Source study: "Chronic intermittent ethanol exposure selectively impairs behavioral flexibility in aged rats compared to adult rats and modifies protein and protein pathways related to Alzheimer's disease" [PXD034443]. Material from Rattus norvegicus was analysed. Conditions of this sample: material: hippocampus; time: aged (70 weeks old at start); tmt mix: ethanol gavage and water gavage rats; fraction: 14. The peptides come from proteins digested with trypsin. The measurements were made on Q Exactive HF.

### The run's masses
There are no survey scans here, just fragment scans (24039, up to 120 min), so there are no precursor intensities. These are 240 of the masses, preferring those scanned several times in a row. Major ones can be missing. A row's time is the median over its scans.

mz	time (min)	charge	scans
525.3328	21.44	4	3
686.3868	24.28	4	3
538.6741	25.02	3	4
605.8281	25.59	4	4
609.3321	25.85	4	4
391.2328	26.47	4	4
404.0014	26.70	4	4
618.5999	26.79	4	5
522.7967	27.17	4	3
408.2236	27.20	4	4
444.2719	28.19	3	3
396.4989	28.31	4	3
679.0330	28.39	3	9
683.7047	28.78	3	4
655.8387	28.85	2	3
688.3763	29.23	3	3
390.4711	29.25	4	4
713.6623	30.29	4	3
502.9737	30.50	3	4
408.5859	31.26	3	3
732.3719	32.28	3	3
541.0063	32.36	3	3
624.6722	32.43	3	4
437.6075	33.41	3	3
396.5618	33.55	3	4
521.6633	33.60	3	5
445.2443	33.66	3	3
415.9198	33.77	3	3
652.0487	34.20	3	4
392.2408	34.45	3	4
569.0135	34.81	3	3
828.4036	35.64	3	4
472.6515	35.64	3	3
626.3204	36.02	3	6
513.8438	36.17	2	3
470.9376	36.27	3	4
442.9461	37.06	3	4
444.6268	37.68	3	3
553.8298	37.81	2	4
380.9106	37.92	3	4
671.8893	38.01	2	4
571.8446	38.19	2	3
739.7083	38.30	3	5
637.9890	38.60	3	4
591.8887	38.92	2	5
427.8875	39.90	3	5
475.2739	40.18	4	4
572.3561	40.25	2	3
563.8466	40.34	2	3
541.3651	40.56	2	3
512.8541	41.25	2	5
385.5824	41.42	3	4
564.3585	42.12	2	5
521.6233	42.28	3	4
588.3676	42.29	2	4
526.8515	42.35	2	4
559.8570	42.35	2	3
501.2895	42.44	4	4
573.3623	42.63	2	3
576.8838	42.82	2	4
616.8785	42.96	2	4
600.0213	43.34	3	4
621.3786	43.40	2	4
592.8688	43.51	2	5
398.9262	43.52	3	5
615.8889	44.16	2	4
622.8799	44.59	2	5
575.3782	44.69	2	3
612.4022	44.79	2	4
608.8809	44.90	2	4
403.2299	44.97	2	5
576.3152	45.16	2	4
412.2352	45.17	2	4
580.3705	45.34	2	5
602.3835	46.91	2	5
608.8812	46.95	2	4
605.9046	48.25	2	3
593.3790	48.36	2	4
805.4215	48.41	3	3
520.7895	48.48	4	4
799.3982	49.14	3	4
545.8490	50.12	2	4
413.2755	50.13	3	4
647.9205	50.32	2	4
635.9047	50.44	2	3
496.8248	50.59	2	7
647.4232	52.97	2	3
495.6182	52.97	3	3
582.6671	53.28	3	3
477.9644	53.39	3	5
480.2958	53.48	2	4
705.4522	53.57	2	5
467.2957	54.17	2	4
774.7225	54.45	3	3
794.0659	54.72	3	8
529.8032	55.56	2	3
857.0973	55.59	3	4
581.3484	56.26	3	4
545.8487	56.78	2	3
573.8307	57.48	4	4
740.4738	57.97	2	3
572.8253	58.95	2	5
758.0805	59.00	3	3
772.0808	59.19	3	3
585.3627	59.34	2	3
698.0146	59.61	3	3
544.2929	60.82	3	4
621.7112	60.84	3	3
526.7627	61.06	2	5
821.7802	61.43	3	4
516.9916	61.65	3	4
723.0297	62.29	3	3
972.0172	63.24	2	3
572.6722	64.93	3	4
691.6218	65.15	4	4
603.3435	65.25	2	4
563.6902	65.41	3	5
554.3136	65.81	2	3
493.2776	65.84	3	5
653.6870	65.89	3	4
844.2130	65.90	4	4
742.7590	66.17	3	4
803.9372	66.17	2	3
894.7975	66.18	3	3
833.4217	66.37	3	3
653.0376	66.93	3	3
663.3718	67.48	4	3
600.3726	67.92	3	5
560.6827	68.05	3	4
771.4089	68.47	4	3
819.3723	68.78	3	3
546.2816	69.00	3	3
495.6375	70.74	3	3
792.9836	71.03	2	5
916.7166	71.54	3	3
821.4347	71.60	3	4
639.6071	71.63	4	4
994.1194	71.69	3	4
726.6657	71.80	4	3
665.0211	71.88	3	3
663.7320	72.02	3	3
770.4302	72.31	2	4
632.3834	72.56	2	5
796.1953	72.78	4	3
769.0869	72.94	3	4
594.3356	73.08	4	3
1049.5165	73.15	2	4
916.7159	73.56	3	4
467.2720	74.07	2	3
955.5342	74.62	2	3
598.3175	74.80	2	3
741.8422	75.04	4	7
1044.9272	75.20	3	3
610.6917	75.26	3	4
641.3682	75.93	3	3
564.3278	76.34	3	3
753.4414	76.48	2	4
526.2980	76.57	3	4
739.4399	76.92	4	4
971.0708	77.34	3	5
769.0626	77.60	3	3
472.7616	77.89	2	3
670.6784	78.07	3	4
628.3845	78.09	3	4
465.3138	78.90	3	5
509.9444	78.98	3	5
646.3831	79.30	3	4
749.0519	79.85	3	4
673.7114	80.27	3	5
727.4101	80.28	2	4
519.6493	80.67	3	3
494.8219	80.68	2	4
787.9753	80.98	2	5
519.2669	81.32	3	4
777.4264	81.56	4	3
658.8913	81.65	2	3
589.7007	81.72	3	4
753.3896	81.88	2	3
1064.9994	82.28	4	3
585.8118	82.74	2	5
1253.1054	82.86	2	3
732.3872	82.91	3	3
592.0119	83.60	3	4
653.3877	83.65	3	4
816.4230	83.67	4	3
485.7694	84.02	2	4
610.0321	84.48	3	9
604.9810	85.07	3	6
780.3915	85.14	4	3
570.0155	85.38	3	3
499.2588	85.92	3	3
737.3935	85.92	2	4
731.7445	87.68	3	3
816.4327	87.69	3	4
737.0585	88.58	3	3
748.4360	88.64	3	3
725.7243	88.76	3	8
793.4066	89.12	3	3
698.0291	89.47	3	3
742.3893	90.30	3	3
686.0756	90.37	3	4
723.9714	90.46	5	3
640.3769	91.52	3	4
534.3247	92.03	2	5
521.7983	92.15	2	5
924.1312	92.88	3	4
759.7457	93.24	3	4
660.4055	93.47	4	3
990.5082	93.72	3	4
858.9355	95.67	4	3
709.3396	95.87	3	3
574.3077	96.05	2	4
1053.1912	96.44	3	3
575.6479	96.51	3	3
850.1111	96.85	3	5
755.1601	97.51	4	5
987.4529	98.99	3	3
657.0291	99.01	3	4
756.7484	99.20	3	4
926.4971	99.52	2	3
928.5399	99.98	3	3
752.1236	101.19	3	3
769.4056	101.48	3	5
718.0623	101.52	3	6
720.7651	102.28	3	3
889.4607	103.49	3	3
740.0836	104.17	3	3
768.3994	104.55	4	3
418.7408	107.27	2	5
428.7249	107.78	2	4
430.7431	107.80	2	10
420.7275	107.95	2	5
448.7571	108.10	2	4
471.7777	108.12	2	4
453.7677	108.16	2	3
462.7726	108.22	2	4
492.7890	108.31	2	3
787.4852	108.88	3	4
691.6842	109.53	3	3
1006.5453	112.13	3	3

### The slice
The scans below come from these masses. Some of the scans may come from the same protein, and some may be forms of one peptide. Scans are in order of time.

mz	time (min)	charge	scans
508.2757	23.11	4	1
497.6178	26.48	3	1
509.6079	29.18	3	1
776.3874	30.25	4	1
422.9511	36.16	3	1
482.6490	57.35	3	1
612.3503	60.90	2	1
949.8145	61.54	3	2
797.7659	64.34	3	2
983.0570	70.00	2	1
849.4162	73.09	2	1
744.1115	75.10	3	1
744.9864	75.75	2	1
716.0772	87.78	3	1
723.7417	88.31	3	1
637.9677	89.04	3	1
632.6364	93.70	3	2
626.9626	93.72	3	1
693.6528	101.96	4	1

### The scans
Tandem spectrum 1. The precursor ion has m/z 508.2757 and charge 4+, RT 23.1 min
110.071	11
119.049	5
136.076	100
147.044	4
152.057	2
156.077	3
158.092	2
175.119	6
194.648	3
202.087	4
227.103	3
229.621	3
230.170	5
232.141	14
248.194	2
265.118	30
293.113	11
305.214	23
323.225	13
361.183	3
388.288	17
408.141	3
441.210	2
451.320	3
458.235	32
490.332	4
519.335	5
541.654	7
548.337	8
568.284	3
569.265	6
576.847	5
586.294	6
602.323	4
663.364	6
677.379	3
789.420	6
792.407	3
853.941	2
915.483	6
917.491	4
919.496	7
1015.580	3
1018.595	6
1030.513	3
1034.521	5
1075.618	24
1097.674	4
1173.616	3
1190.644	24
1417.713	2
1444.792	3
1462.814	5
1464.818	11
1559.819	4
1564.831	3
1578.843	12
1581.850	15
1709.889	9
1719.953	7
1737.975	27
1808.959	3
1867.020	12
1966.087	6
Leading candidate: YEDK[TMTpro]DGK[TMTpro]QPEGR - 99%
Source protein: Aflatoxin B1 aldehyde reductase member 2 (Akr7a2, Q8CG45)
Peak annotations:
136.076 Y immonium
458.235 y4+
265.118 a2+
1737.975 y10+
1075.618 y7+
1190.644 y8+
305.214 intact tag
232.141 y2+
1867.020 y11+
293.113 b2+
548.337 internal DK[TMTpro]
1719.953 y10-H2O+
541.654 y9+++
663.364 internal DK[TMTpro]D
569.265 y5-NH3+
175.119 y1+
586.294 y5+
1018.595 y6+
490.332 internal GK[TMTpro]
1173.616 y8-NH3+
568.284 y5-H2O+
1444.792 b7+
792.407 internal EDK[TMTpro]D
227.103 internal PE
361.183 y3+
408.141 b3+
677.379 internal EDK[TMTpro]
229.621 y4++
441.210 y4-NH3+
158.092 y1-NH3+

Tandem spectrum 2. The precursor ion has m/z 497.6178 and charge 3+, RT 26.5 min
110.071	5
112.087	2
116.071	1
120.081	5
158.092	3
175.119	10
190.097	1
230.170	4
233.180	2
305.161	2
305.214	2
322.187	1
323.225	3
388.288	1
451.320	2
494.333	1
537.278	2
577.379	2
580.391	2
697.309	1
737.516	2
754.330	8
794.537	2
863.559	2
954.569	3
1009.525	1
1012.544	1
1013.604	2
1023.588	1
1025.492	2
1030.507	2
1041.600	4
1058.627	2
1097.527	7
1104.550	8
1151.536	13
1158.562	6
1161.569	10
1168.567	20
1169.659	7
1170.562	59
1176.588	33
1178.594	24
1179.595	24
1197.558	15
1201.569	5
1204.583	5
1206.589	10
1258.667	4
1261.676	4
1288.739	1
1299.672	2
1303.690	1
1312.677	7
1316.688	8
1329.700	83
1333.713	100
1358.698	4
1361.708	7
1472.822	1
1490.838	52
Leading candidate: [TMTpro]-K[TMTpro]GC[Carbamidomethyl]SQFR - 90%
Source protein: Spermidine/spermine N1-acetyltransferase family member 2 (Sat2, A0A0G2K1J8)
Peak annotations:
1490.838 parent+
175.119 y1+
754.330 y6+
1169.659 b5+
120.081 F immonium
1041.600 b4+
158.092 y1-NH3+
954.569 b3+
305.214 intact tag
1013.604 a4+
794.537 b2+
305.161 y2-NH3+
537.278 y4+
112.087 R-NH3 immonium
737.516 b1+
697.309 y5+
322.187 y2+
1023.588 b4-H2O+

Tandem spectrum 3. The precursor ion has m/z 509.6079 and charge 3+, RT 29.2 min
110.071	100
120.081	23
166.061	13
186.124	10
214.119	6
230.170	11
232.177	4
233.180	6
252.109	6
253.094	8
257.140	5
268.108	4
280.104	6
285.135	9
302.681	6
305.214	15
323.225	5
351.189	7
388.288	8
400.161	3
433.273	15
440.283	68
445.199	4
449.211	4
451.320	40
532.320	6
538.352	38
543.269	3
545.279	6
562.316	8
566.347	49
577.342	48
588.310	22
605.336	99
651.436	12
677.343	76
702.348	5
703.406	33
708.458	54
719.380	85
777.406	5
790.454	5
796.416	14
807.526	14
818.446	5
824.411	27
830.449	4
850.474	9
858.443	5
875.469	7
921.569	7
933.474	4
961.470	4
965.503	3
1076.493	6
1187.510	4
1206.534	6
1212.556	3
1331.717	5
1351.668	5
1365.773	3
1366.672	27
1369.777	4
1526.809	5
Leading candidate: [TMTpro]-QEDFHDK[TMTpro] - 99%
Source protein: YLP motif-containing protein 1 (Ylpm1, A0A0G2JYQ3)
Peak annotations:
110.071 H immonium
677.343 b3+
566.347 y2+
451.320 y1+
703.406 y3+
824.411 b4+
120.081 F immonium
305.214 intact tag
433.273 b1+
796.416 a4+
850.474 y4+
562.316 b2+
1076.493 b6+
1526.809 parent+
933.474 a5+
961.470 b5+
965.503 y5+
400.161 internal DFH
Likely also present: [TMTpro]-YHNVGLSK[TMTpro] [z=3] - y2+ 538.352, b2+ 605.336, y3+ 651.436, y4+ 708.458, b3+ 719.380, y5+ 807.526, b4+ 818.446, b5+ 875.469, y6+ 921.569

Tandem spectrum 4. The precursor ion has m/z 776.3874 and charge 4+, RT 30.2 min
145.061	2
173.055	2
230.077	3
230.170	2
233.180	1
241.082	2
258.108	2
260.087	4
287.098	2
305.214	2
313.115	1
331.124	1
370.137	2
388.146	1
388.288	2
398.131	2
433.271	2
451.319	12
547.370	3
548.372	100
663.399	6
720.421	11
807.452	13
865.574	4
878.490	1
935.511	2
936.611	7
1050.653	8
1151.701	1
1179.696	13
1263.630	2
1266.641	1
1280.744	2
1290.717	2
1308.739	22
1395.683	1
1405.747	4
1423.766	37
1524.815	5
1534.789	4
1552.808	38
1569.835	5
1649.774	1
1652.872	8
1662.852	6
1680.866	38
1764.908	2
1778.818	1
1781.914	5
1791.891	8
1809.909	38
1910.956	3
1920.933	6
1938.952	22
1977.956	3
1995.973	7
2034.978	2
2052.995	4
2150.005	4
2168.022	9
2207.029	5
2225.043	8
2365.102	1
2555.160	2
Leading candidate: [TMTpro]-QK[TMTpro]ANEEDEQEEGGDGASGDPK[TMTpro] - 99%
Source protein: 28 kDa heat- and acid-stable phosphoprotein (Pdap1, Q62785)
Peak annotations:
548.372 y2+
1680.866 b9+
1552.808 b8+
1809.909 b10+
1423.766 b7+
1938.952 b11+
1308.739 b6+
807.452 y5+
1179.696 b5+
451.319 y1+
720.421 y4+
2168.022 b14+
2225.043 b15+
1652.872 a9+
1050.653 b4+
1791.891 b10-H2O+
1995.973 b12+
936.611 b3+
663.399 y3+
1920.933 b11-H2O+
1662.852 b9-H2O+
1524.815 a8+
1781.914 a10+
2207.029 b15-H2O+
865.574 b2+
2052.995 b13+
2150.005 b14-H2O+
1405.747 b7-H2O+
260.087 internal SGD
1534.789 b8-H2O+
230.077 internal GGD
1977.956 b12-H2O+
1910.956 a11+
305.214 intact tag
173.055 internal GD
145.061 internal SG
2555.160 b19+
433.271 b1+
1280.744 a6+
287.098 internal GGDG
2034.978 b13-H2O+
935.511 y7+
258.108 internal EQ
1151.701 a5+
331.124 internal DGAS
878.490 y6+
2365.102 b17-H2O+

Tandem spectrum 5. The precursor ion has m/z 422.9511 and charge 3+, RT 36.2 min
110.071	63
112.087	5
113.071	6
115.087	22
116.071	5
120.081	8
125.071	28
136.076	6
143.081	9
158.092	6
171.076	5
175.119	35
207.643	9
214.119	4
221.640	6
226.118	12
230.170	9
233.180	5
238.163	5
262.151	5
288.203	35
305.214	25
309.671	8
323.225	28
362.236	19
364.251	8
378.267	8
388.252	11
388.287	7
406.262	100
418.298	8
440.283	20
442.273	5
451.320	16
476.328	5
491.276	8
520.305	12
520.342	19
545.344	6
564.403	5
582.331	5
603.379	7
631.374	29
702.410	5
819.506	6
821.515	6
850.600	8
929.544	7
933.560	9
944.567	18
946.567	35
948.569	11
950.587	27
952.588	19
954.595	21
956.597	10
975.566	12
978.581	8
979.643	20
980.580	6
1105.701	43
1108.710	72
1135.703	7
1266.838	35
Leading candidate: unassigned

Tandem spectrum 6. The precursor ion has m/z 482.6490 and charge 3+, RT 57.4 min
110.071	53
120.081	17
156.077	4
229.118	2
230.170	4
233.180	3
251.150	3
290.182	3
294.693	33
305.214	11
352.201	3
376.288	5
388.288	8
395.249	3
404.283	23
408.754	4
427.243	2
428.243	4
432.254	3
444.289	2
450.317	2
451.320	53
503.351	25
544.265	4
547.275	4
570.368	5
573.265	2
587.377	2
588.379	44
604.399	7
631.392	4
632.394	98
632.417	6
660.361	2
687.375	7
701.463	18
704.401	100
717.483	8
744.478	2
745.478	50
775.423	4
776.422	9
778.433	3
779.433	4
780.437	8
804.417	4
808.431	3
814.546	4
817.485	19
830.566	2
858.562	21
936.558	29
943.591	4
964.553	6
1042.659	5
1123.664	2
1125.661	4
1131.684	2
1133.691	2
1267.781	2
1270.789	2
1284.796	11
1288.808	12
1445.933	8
Leading candidate: [TMTpro]-VVELLHK[TMTpro] - 60%; or [TMTpro]-VVEILHK[TMTpro] - 35%
Source protein: Ankyrin 1 (Ank1, A0A8I5ZJ94)
Peak annotations, assuming the first:
632.394 b3+
110.071 H immonium
451.320 y1+
745.478 b4+
588.379 y2+
294.693 y2++
503.351 b2+
404.283 b1+
858.562 b5+
701.463 y3+
305.214 intact tag
1445.933 parent+
717.483 a4+
604.399 a3+
376.288 a1+
1042.659 y6+
570.368 y2-H2O+
814.546 y4+
943.591 y5+
251.150 internal LH
229.118 internal VE
830.566 a5+

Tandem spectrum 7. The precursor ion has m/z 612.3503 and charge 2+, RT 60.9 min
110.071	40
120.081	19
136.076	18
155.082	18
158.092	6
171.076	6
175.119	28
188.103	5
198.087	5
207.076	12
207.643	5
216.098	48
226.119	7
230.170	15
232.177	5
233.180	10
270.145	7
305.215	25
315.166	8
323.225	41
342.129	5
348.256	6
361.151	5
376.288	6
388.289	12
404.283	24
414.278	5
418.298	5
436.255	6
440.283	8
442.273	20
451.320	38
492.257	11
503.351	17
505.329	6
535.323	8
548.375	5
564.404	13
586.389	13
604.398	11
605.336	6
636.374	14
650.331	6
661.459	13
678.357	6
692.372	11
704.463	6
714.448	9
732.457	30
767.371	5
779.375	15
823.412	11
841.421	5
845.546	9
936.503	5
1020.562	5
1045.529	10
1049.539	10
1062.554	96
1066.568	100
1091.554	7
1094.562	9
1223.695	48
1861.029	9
Leading candidate: [TMTpro]-VC[Carbamidomethyl]QMLLR - 60%; or [TMTpro]-MVQC[Carbamidomethyl]LLR - 15%; or another sequence or form - 25%
Source protein: Vav guanine nucleotide exchange factor 3 (Vav3, F1LWB1), if the peptide is right
Peak annotations, assuming the first:
1223.695 parent+
175.119 y1+
305.215 intact tag
404.283 b1+
823.412 b4+
692.372 b3+
376.288 a1+
158.092 y1-NH3+
936.503 b5+

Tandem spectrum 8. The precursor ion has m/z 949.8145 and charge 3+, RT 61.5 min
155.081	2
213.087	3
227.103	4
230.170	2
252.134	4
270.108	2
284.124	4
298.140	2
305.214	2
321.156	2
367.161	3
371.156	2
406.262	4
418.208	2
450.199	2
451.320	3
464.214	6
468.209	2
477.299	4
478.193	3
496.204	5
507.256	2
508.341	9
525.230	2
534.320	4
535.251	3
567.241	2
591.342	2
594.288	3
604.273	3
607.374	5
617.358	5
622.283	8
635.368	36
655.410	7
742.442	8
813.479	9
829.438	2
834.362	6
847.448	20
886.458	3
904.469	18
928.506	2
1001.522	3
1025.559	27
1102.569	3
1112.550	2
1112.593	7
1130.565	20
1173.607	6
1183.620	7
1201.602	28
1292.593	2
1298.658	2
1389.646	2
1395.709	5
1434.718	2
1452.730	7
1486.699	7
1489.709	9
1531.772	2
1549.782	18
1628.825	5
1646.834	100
Leading candidate: [TMTpro]-TAGTPDGPEAPPGPDASPDASFGK[TMTpro] - 99%
Source protein: Membrane-associated phosphatidylinositol transfer protein 1 (Pitpnm1, Q5U2N3)
Peak annotations:
1646.834 y14+
635.368 b4+
1201.602 b10+
1025.559 y7+
847.448 b6+
1130.565 b9+
1549.782 b14+
904.469 b7+
508.341 y2+
813.479 y5+
742.442 y4+
1183.620 y9+
655.410 y3+
1112.593 y8+
1452.730 b13+
464.214 internal PPGPD
1173.607 a10+
1395.709 b12+
617.358 b4-H2O+
1628.825 y14-H2O+
496.204 internal PDGPE
607.374 a4+
534.320 b3+
284.124 internal GPE
406.262 b1+
227.103 internal PE
477.299 b2+
252.134 internal PPG
451.320 y1+
1102.569 a9+
886.458 b7-H2O+
367.161 internal PDGP
213.087 internal PD
535.251 internal PPGPDA
1001.522 b8+
270.108 internal PDG
1112.550 b9-H2O+
468.209 internal PDASP
829.438 b6-H2O+
928.506 y6+
567.241 internal PDGPEA
298.140 internal PEA
155.081 internal GP
1531.772 b14-H2O+
371.156 internal GTPD
1434.718 b13-H2O+
525.230 internal PGPDAS
305.214 intact tag
1298.658 b11+

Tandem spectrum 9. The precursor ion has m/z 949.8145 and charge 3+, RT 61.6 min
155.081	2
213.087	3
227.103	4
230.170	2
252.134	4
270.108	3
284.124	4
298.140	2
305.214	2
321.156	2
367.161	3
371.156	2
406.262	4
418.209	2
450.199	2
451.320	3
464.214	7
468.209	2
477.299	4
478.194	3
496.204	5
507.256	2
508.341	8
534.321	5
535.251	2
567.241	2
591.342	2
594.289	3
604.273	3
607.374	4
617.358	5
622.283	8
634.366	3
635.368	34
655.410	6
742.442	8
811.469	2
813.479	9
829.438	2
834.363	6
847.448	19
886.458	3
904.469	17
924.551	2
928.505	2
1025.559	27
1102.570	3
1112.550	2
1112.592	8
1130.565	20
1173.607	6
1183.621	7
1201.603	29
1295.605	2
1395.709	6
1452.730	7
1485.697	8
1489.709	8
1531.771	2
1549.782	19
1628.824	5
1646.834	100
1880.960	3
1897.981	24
The same precursor as scan 8 and at about the same time. Shared peaks include scan 8's y3+, y4+, y5+, y6+, y7+, y8+, y9+ and y14+.
Leading candidate: [TMTpro]-TAGTPDGPEAPPGPDASPDASFGK[TMTpro] - 99%
Source protein: Membrane-associated phosphatidylinositol transfer protein 1 (Pitpnm1, Q5U2N3)
Peak annotations:
1646.834 y14+
635.368 b4+
1201.603 b10+
1025.559 y7+
1130.565 b9+
847.448 b6+
1549.782 b14+
904.469 b7+
813.479 y5+
508.341 y2+
742.442 y4+
1112.592 y8+
1183.621 y9+
1452.730 b13+
464.214 internal PPGPD
1173.607 a10+
655.410 y3+
1395.709 b12+
1628.824 y14-H2O+
617.358 b4-H2O+
496.204 internal PDGPE
534.321 b3+
607.374 a4+
284.124 internal GPE
227.103 internal PE
406.262 b1+
477.299 b2+
252.134 internal PPG
451.320 y1+
1102.570 a9+
367.161 internal PDGP
213.087 internal PD
886.458 b7-H2O+
270.108 internal PDG
468.209 internal PDASP
1112.550 b9-H2O+
535.251 internal PPGPDA
567.241 internal PDGPEA
829.438 b6-H2O+
928.505 y6+
298.140 internal PEA
305.214 intact tag
371.156 internal GTPD
1531.771 b14-H2O+
155.081 internal GP

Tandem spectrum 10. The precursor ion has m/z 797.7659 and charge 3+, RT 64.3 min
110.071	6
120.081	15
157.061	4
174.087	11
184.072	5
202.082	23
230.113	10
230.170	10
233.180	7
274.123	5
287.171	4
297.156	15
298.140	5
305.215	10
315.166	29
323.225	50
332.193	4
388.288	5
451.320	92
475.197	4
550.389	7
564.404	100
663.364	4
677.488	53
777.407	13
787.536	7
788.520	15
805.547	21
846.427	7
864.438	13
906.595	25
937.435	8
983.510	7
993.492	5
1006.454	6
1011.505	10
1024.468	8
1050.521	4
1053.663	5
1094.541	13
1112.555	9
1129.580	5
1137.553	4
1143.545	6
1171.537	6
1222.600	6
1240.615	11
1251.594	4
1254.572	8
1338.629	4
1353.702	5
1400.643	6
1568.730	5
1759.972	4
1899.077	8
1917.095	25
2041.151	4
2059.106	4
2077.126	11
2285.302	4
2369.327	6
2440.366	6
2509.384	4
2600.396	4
Leading candidate: [TMTpro]-NSLC[Carbamidomethyl]PSSSNSFTQLLK[TMTpro] - 99%
Source protein: CD81 antigen (Cd81, Q62745)
Peak annotations:
564.404 y2+
451.320 y1+
677.488 y3+
906.595 y5+
202.082 internal SN
805.547 y4+
120.081 F immonium
788.520 y4-NH3+
174.087 internal SN-CO
230.113 internal TQ
305.215 intact tag
787.536 y4-H2O+
1568.730 b12-H2O+
274.123 internal LC[Carbamidomethyl]
184.072 internal SN-H2O
1053.663 y6+
1251.594 b9+
1338.629 b10+
1050.521 b7+
1137.553 b8+

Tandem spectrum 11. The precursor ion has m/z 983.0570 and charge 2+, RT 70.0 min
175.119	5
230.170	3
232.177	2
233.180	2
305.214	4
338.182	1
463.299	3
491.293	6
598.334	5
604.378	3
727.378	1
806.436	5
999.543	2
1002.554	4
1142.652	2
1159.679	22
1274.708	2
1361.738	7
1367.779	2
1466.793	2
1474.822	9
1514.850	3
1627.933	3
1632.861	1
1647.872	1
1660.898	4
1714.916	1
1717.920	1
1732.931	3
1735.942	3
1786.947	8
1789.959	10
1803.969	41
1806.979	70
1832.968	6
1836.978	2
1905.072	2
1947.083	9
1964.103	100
Leading candidate: [TMTpro]-WISDK[TMTpro]EFIYR - 99%
Source protein: A-type potassium channel modulatory protein DPP6 (Dpp6, P46101)
Peak annotations:
1159.679 y6+
1474.822 y9+
1361.738 y8+
491.293 b1+
806.436 b4+
598.334 y4+
175.119 y1+
305.214 intact tag
463.299 a1+
1514.850 b7+
1627.933 b8+
604.378 b2+
1367.779 b6+
1142.652 y6-NH3+
1274.708 y7+
338.182 y2+
727.378 y5+

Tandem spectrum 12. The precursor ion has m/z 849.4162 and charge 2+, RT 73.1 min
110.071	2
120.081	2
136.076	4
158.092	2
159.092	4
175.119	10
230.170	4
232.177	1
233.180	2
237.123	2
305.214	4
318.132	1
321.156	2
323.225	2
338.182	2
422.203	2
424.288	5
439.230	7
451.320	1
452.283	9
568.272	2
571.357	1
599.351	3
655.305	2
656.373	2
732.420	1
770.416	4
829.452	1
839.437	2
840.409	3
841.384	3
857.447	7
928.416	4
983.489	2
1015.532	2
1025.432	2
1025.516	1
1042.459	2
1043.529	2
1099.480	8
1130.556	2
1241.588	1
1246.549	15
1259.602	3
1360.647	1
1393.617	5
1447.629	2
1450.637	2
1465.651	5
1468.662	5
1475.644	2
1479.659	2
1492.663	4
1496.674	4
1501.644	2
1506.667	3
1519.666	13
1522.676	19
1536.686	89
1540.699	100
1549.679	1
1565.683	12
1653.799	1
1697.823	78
Leading candidate: [TMTpro]-FFGNSWSETYR - 99%
Source protein: Aflatoxin B1 aldehyde reductase member 2 (Akr7a2, Q8CG45)
Peak annotations:
1697.823 parent+
1246.549 y10+
175.119 y1+
452.283 b1+
1099.480 y9+
857.447 b5+
439.230 y3+
424.288 a1+
770.416 b4+
305.214 intact tag
159.092 W immonium
928.416 y7+
136.076 Y immonium
840.409 parent-H2O++
841.384 y6+
599.351 b2+
1259.602 b8+
655.305 y5+
321.156 y2-NH3+
1043.529 b6+
1015.532 a6+
338.182 y2+
158.092 y1-NH3+
1042.459 y8+
1025.432 y8-NH3+
120.081 F immonium
656.373 b3+
1130.556 b7+
568.272 y4+
422.203 y3-NH3+
839.437 b5-H2O+
1360.647 b9+
1025.516 b6-H2O+
571.357 a2+
1241.588 b8-H2O+
829.452 a5+

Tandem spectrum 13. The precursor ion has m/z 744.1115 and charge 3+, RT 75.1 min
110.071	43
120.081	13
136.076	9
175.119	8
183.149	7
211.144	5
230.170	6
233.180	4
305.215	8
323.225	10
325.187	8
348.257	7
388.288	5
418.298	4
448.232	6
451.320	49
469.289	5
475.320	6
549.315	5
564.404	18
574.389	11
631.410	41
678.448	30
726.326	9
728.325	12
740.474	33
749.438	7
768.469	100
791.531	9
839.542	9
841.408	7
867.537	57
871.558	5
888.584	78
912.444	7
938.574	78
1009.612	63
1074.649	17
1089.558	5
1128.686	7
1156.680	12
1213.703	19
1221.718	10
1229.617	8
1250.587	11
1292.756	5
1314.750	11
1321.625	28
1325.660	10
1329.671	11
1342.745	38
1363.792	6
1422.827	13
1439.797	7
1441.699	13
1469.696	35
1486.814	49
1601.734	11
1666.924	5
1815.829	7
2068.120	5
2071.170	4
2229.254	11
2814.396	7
Leading candidate: [TMTpro]-GIVGHVAAFGEPLNIK[TMTpro] - 98%
Source protein: cGMP-specific 3',5'-cyclic phosphodiesterase (Pde5a, O54735)
Peak annotations:
768.469 b5+
938.574 b7+
888.584 y5+
1009.612 b8+
867.537 b6+
451.320 y1+
110.071 H immonium
631.410 b4+
1342.745 b11+
740.474 a5+
678.448 y3+
1213.703 b10+
564.404 y2+
1074.649 y7+
120.081 F immonium
1156.680 b9+
574.389 b3+
1314.750 a11+
1221.718 y8+
839.542 a6+
791.531 y4+
305.215 intact tag
325.187 internal PLN
183.149 internal PL-CO
1128.686 a9+
1439.797 b12+
475.320 b2+
1363.792 y10+
1292.756 y9+
211.144 internal PL
871.558 y5-NH3+
1666.924 b14+

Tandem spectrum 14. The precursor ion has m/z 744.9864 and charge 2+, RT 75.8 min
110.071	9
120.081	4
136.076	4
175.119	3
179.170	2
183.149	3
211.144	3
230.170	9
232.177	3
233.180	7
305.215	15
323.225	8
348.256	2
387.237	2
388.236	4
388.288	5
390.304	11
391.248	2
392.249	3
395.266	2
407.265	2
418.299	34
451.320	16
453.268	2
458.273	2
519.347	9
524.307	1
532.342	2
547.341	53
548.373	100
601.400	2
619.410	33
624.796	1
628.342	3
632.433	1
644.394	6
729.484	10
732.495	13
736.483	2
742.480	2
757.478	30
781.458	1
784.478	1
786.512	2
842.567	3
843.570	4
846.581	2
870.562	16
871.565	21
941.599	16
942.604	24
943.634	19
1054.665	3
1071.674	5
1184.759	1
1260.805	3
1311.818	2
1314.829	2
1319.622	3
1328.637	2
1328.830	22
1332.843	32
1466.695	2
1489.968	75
Leading candidate: [TMTpro]-LEPLLAPK[TMTpro] - 99%
Source protein: Membrane-associated phosphatidylinositol transfer protein 1 (Pitpnm1, Q5U2N3)
Peak annotations:
548.373 y2+
547.341 b2+
418.299 b1+
619.410 y3+
757.478 b4+
870.562 b5+
941.599 b6+
451.320 y1+
305.215 intact tag
732.495 y4+
390.304 a1+
729.484 a4+
519.347 a2+
644.394 b3+
1071.674 y7+
842.567 a5+
211.144 internal PL
183.149 internal PL-CO
395.266 internal PLLA
601.400 y3-H2O+
453.268 internal EPLL

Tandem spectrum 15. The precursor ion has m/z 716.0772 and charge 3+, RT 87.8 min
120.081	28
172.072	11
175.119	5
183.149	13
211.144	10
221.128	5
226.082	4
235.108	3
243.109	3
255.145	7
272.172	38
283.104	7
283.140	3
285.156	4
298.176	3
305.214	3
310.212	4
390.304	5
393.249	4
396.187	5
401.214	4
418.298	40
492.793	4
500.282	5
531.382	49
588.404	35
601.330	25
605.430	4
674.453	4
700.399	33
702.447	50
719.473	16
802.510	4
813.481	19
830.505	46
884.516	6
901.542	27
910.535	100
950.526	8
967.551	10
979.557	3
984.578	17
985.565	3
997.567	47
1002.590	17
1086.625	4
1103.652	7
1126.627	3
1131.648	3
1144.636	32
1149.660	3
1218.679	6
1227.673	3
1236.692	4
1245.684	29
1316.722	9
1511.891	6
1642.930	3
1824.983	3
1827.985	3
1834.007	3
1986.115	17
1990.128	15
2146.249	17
Leading candidate: [TMTpro]-LLGNQATFSPIVTVEPR - 99%
Source protein: Ankyrin 1 (Ank1, A0A8I5ZJ94)
Peak annotations:
910.535 y8+
702.447 b4+
531.382 b2+
997.567 y9+
830.505 b5+
418.298 b1+
272.172 y2+
588.404 b3+
700.399 y6+
1144.636 y10+
1245.684 y11+
120.081 F immonium
901.542 b6+
601.330 y5+
813.481 y7+
984.578 b7-H2O+
1002.590 b7+
183.149 internal PI-CO
172.072 internal GN
211.144 internal PI
1316.722 y12+
255.145 y2-NH3+
1218.679 b9-H2O+
884.516 b6-NH3+
500.282 y4+
175.119 y1+
390.304 a1+
1236.692 b9+
802.510 a5+
310.212 internal PIV
674.453 a4+
401.214 y3+
285.156 internal LGN
985.565 b7-NH3+
305.214 intact tag
1131.648 b8-H2O+
1227.673 y11-H2O+
979.557 y9-H2O+
298.176 internal SPI
1149.660 b8+
1126.627 y10-H2O+
235.108 internal FS
243.109 internal NQ

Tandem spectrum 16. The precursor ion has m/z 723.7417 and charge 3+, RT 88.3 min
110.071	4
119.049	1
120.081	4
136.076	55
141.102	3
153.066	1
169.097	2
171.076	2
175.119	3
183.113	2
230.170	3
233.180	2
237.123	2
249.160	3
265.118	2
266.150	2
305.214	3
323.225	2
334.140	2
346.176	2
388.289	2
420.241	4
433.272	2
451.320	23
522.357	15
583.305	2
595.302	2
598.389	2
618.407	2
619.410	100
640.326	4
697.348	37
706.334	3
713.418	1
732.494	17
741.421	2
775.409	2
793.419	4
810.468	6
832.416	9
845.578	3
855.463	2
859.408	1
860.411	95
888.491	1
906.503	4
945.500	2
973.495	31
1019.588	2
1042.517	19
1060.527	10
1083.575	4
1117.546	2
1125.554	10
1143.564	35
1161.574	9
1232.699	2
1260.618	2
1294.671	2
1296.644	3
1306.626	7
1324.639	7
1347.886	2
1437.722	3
Leading candidate: [TMTpro]-DYGGYLSTYILPAK[TMTpro] - 99%
Source protein: A-type potassium channel modulatory protein DPP6 (Dpp6, P46101)
Peak annotations:
619.410 y3+
860.411 b5+
136.076 Y immonium
697.348 b4+
1143.564 b8-H2O+
973.495 b6+
451.320 y1+
1042.517 b7-H2O+
732.494 y4+
522.357 y2+
1060.527 b7+
832.416 a5+
1161.574 b8+
1306.626 b9-H2O+
1324.639 b9+
420.241 b1+
640.326 b3+
845.578 y5+
305.214 intact tag
141.102 internal PA-CO
1296.644 a9+
1437.722 b10+
945.500 a6+
583.305 b2+
169.097 internal PA
265.118 internal TY
237.123 internal TY-CO

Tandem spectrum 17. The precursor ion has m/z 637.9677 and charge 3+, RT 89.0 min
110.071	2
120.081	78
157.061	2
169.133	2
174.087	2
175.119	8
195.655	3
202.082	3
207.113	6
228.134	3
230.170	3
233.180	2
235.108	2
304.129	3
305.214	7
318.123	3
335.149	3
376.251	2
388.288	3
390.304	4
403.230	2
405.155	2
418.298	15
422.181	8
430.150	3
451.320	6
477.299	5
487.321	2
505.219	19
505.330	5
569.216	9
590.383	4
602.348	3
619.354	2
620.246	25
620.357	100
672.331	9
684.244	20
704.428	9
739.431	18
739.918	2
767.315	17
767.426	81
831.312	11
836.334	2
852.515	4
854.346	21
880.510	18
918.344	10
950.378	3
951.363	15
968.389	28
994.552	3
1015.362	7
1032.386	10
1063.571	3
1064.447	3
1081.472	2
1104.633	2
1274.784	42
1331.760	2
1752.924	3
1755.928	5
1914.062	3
Leading candidate: [TMTpro]-ISDFLNSFDM[Oxidation]SC[Carbamidomethyl]R - 99%
Source protein: Protein BRICK1 (Brk1, A6IBT1)
Peak annotations:
620.357 b3+
767.426 b4+
120.081 F immonium
968.389 y8-CH4SO+
620.246 y5-CH4SO+
854.346 y7-CH4SO+
684.244 y5+
505.219 y4-CH4SO+
739.431 a4+
880.510 b5+
767.315 y6-CH4SO+
418.298 b1+
831.312 y6+
1032.386 y8+
918.344 y7+
569.216 y4+
422.181 y3+
175.119 y1+
1015.362 y8-NH3+
305.214 intact tag
207.113 internal SF-CO
505.330 b2+
852.515 a5+
390.304 a1+
994.552 b6+
335.149 y2+
602.348 b3-H2O+
228.134 internal LN
202.082 internal NS
318.123 y2-NH3+
1063.571 b7-H2O+
405.155 y3-NH3+
487.321 b2-H2O+
1081.472 y9-CH4SO+
235.108 internal SF
174.087 internal NS-CO

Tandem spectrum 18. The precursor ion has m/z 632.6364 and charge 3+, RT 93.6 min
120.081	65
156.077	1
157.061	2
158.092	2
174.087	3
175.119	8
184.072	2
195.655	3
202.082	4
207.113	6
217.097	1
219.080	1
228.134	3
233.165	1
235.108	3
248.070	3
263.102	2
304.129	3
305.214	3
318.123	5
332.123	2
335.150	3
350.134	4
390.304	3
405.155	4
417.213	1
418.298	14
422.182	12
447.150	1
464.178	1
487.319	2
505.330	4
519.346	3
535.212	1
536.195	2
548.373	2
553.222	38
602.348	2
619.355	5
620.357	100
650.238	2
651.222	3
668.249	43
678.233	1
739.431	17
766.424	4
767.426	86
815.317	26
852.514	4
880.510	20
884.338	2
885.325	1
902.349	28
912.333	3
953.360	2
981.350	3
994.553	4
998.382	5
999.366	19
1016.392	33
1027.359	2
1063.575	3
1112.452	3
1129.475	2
Relative to scan 17, the neutral mass is about 15.99 Da lighter. The peaks in common include scan 17's b2+, b3+, b4+, b5+, b6+, y1+, y2+ and y3+. Shifted by that mass: scan 17's y4+ to 553.222, y5+ to 668.249, y6+ to 815.317, y7+ to 902.349, y8+ to 1016.392.
Leading candidate: [TMTpro]-ISDFLNSFDMSC[Carbamidomethyl]R - 99%
Source protein: Protein BRICK1 (Brk1, A6IBT1)
Peak annotations:
620.357 b3+
767.426 b4+
120.081 F immonium
668.249 y5+
553.222 y4+
1016.392 y8+
902.349 y7+
815.317 y6+
880.510 b5+
999.366 y8-NH3+
739.431 a4+
418.298 b1+
422.182 y3+
175.119 y1+
207.113 internal SF-CO
998.382 y8-H2O+
318.123 y2-NH3+
852.514 a5+
405.155 y3-NH3+
505.330 b2+
202.082 internal NS
350.134 internal SDF
994.553 b6+
390.304 a1+
335.150 y2+
1112.452 y9-NH3+
235.108 internal SF
1063.575 b7-H2O+
228.134 internal LN
174.087 internal NS-CO
651.222 y5-NH3+
305.214 intact tag
248.070 internal SC[Carbamidomethyl]
1129.475 y9+
602.348 b3-H2O+
184.072 internal NS-H2O
536.195 y4-NH3+
158.092 y1-NH3+
263.102 internal DF
884.338 y7-H2O+
332.123 internal SDF-H2O
487.319 b2-H2O+
650.238 y5-H2O+
885.325 y7-NH3+
464.178 internal NSFD
217.097 internal SF-H2O
219.080 internal MS
535.212 y4-H2O+

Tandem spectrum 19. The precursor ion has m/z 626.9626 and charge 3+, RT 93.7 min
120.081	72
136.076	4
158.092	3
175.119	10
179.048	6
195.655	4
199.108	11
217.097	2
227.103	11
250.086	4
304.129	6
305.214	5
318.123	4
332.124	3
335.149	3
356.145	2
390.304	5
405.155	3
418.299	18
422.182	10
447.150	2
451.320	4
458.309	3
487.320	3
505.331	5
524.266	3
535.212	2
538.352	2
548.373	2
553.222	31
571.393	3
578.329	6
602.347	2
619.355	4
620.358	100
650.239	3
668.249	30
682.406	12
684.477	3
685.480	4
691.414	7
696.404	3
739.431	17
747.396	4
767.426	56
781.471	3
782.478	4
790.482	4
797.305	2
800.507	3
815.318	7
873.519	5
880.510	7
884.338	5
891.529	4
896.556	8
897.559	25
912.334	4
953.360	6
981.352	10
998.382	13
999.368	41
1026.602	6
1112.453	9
Against scan 18, the neutral mass is about 17.02 Da lighter. The peaks in common include that scan's b4+, b5+, y1+, y2+, y3+, y4+, y5+ and y6+. Shifted by that mass: that scan's y8+ to 999.368, y9+ to 1112.453.
Leading candidate: [TMTpro]-ISDFLN[Ammonia-loss]SFDMSC[Carbamidomethyl]R - 75%; or another sequence or form - 25%
Source protein: Protein BRICK1 (Brk1, A6IBT1), if the peptide is right
Peak annotations:
620.358 b3+
120.081 F immonium
767.426 b4+
999.368 y8+
553.222 y4+
668.249 y5+
418.299 b1+
739.431 a4+
175.119 y1+
422.182 y3+
981.352 y8-H2O+
1112.453 y9+
880.510 b5+
815.318 y6+
505.331 b2+
305.214 intact tag
884.338 y7-H2O+
390.304 a1+
318.123 y2-NH3+
405.155 y3-NH3+
335.149 y2+
650.239 y5-H2O+
332.124 internal N[Ammonia-loss]SF
487.320 b2-H2O+
158.092 y1-NH3+
447.150 internal N[Ammonia-loss]SFD
535.212 y4-H2O+
797.305 y6-H2O+
602.347 b3-H2O+

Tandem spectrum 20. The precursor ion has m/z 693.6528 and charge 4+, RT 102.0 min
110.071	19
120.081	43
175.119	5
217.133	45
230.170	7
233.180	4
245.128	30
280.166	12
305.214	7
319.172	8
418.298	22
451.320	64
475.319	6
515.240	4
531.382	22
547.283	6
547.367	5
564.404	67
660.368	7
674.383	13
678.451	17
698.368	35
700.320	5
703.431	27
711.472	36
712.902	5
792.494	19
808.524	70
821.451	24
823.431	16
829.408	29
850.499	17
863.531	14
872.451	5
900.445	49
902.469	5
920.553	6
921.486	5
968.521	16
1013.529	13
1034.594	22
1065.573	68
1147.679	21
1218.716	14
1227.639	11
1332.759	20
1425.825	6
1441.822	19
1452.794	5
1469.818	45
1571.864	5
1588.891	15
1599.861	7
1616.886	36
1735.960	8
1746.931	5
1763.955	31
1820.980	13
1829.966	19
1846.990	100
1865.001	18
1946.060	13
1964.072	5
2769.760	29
Leading candidate: [TMTpro]-LLFNAGNIANHFFTVPFLK[TMTpro] - 99%
Source protein: UDP-N-acetylglucosamine pyrophosphorylase 1 (Uap1, D3ZF39)
Peak annotations:
1846.990 b14-H2O+
808.524 y4+
564.404 y2+
451.320 y1+
1469.818 b11+
217.133 internal PF-CO
120.081 F immonium
1616.886 b12+
711.472 y3+
1763.955 b13+
245.128 internal PF
531.382 b2+
1034.594 b7+
418.298 b1+
1147.679 b8+
1332.759 b10+
1441.822 a11+
792.494 b4+
110.071 H immonium
1865.001 b14+
678.451 b3+
1588.891 a12+
1218.716 b9+
863.531 b5+
1946.060 b15-H2O+
1735.960 a13+
305.214 intact tag
1599.861 b12-NH3+
920.553 b6+
1964.072 b15+
1746.931 b13-NH3+
1452.794 b11-NH3+

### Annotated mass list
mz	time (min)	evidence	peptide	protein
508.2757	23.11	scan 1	YEDK[TMTpro]DGK[TMTpro]QPEGR	Akr7a2
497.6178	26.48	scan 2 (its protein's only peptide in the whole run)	[TMTpro]-K[TMTpro]GC[Carbamidomethyl]SQFR	Sat2 (rests on one peptide)
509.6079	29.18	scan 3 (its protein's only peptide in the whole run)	[TMTpro]-QEDFHDK[TMTpro]	Ylpm1 (rests on one peptide)
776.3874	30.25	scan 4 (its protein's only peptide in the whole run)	[TMTpro]-QK[TMTpro]ANEEDEQEEGGDGASGDPK[TMTpro]	Pdap1 (rests on one peptide)
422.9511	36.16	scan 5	not assigned	-
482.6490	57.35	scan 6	[TMTpro]-VVELLHK[TMTpro] (I or L uncertain)	Ank1
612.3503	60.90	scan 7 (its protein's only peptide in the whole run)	[TMTpro]-VC[Carbamidomethyl]QMLLR (uncertain)	Vav3, if the peptide is right (rests on one peptide)
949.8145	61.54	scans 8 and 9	[TMTpro]-TAGTPDGPEAPPGPDASPDASFGK[TMTpro]	Pitpnm1
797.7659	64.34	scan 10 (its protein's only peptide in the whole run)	[TMTpro]-NSLC[Carbamidomethyl]PSSSNSFTQLLK[TMTpro]	Cd81 (rests on one peptide)
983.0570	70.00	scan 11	[TMTpro]-WISDK[TMTpro]EFIYR	Dpp6
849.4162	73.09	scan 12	[TMTpro]-FFGNSWSETYR	Akr7a2
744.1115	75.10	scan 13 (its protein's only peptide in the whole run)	[TMTpro]-GIVGHVAAFGEPLNIK[TMTpro]	Pde5a (rests on one peptide)
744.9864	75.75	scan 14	[TMTpro]-LEPLLAPK[TMTpro]	Pitpnm1
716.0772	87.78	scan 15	[TMTpro]-LLGNQATFSPIVTVEPR	Ank1
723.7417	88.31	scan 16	[TMTpro]-DYGGYLSTYILPAK[TMTpro]	Dpp6
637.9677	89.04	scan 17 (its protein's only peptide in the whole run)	[TMTpro]-ISDFLNSFDM[Oxidation]SC[Carbamidomethyl]R	Brk1 (rests on one peptide)
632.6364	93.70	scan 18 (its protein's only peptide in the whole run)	[TMTpro]-ISDFLNSFDMSC[Carbamidomethyl]R	Brk1 (rests on one peptide)
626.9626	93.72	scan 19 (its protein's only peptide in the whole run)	[TMTpro]-ISDFLN[Ammonia-loss]SFDMSC[Carbamidomethyl]R (uncertain)	Brk1, if the peptide is right (rests on one peptide)
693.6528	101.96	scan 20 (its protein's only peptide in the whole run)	[TMTpro]-LLFNAGNIANHFFTVPFLK[TMTpro]	Uap1 (rests on one peptide)

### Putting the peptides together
- Scans 1 and 12: 2 peptides of Aflatoxin B1 aldehyde reductase member 2 (Akr7a2, Q8CG45). These scans cover residues 247-269 of its 367 residues.
- Scans 6 and 15: 2 peptides of Ankyrin 1 (Ank1, A0A8I5ZJ94). These scans cover residues 94-100 and 1162-1178 of its 1908 residues.
- Scans 8, 9 and 14: 2 peptides of Membrane-associated phosphatidylinositol transfer protein 1 (Pitpnm1, Q5U2N3). These scans cover residues 284-307 and 738-745 of its 1242 residues.
- Scans 11 and 16: 2 peptides of A-type potassium channel modulatory protein DPP6 (Dpp6, P46101). These scans cover residues 144-153 and 706-719 of its 859 residues.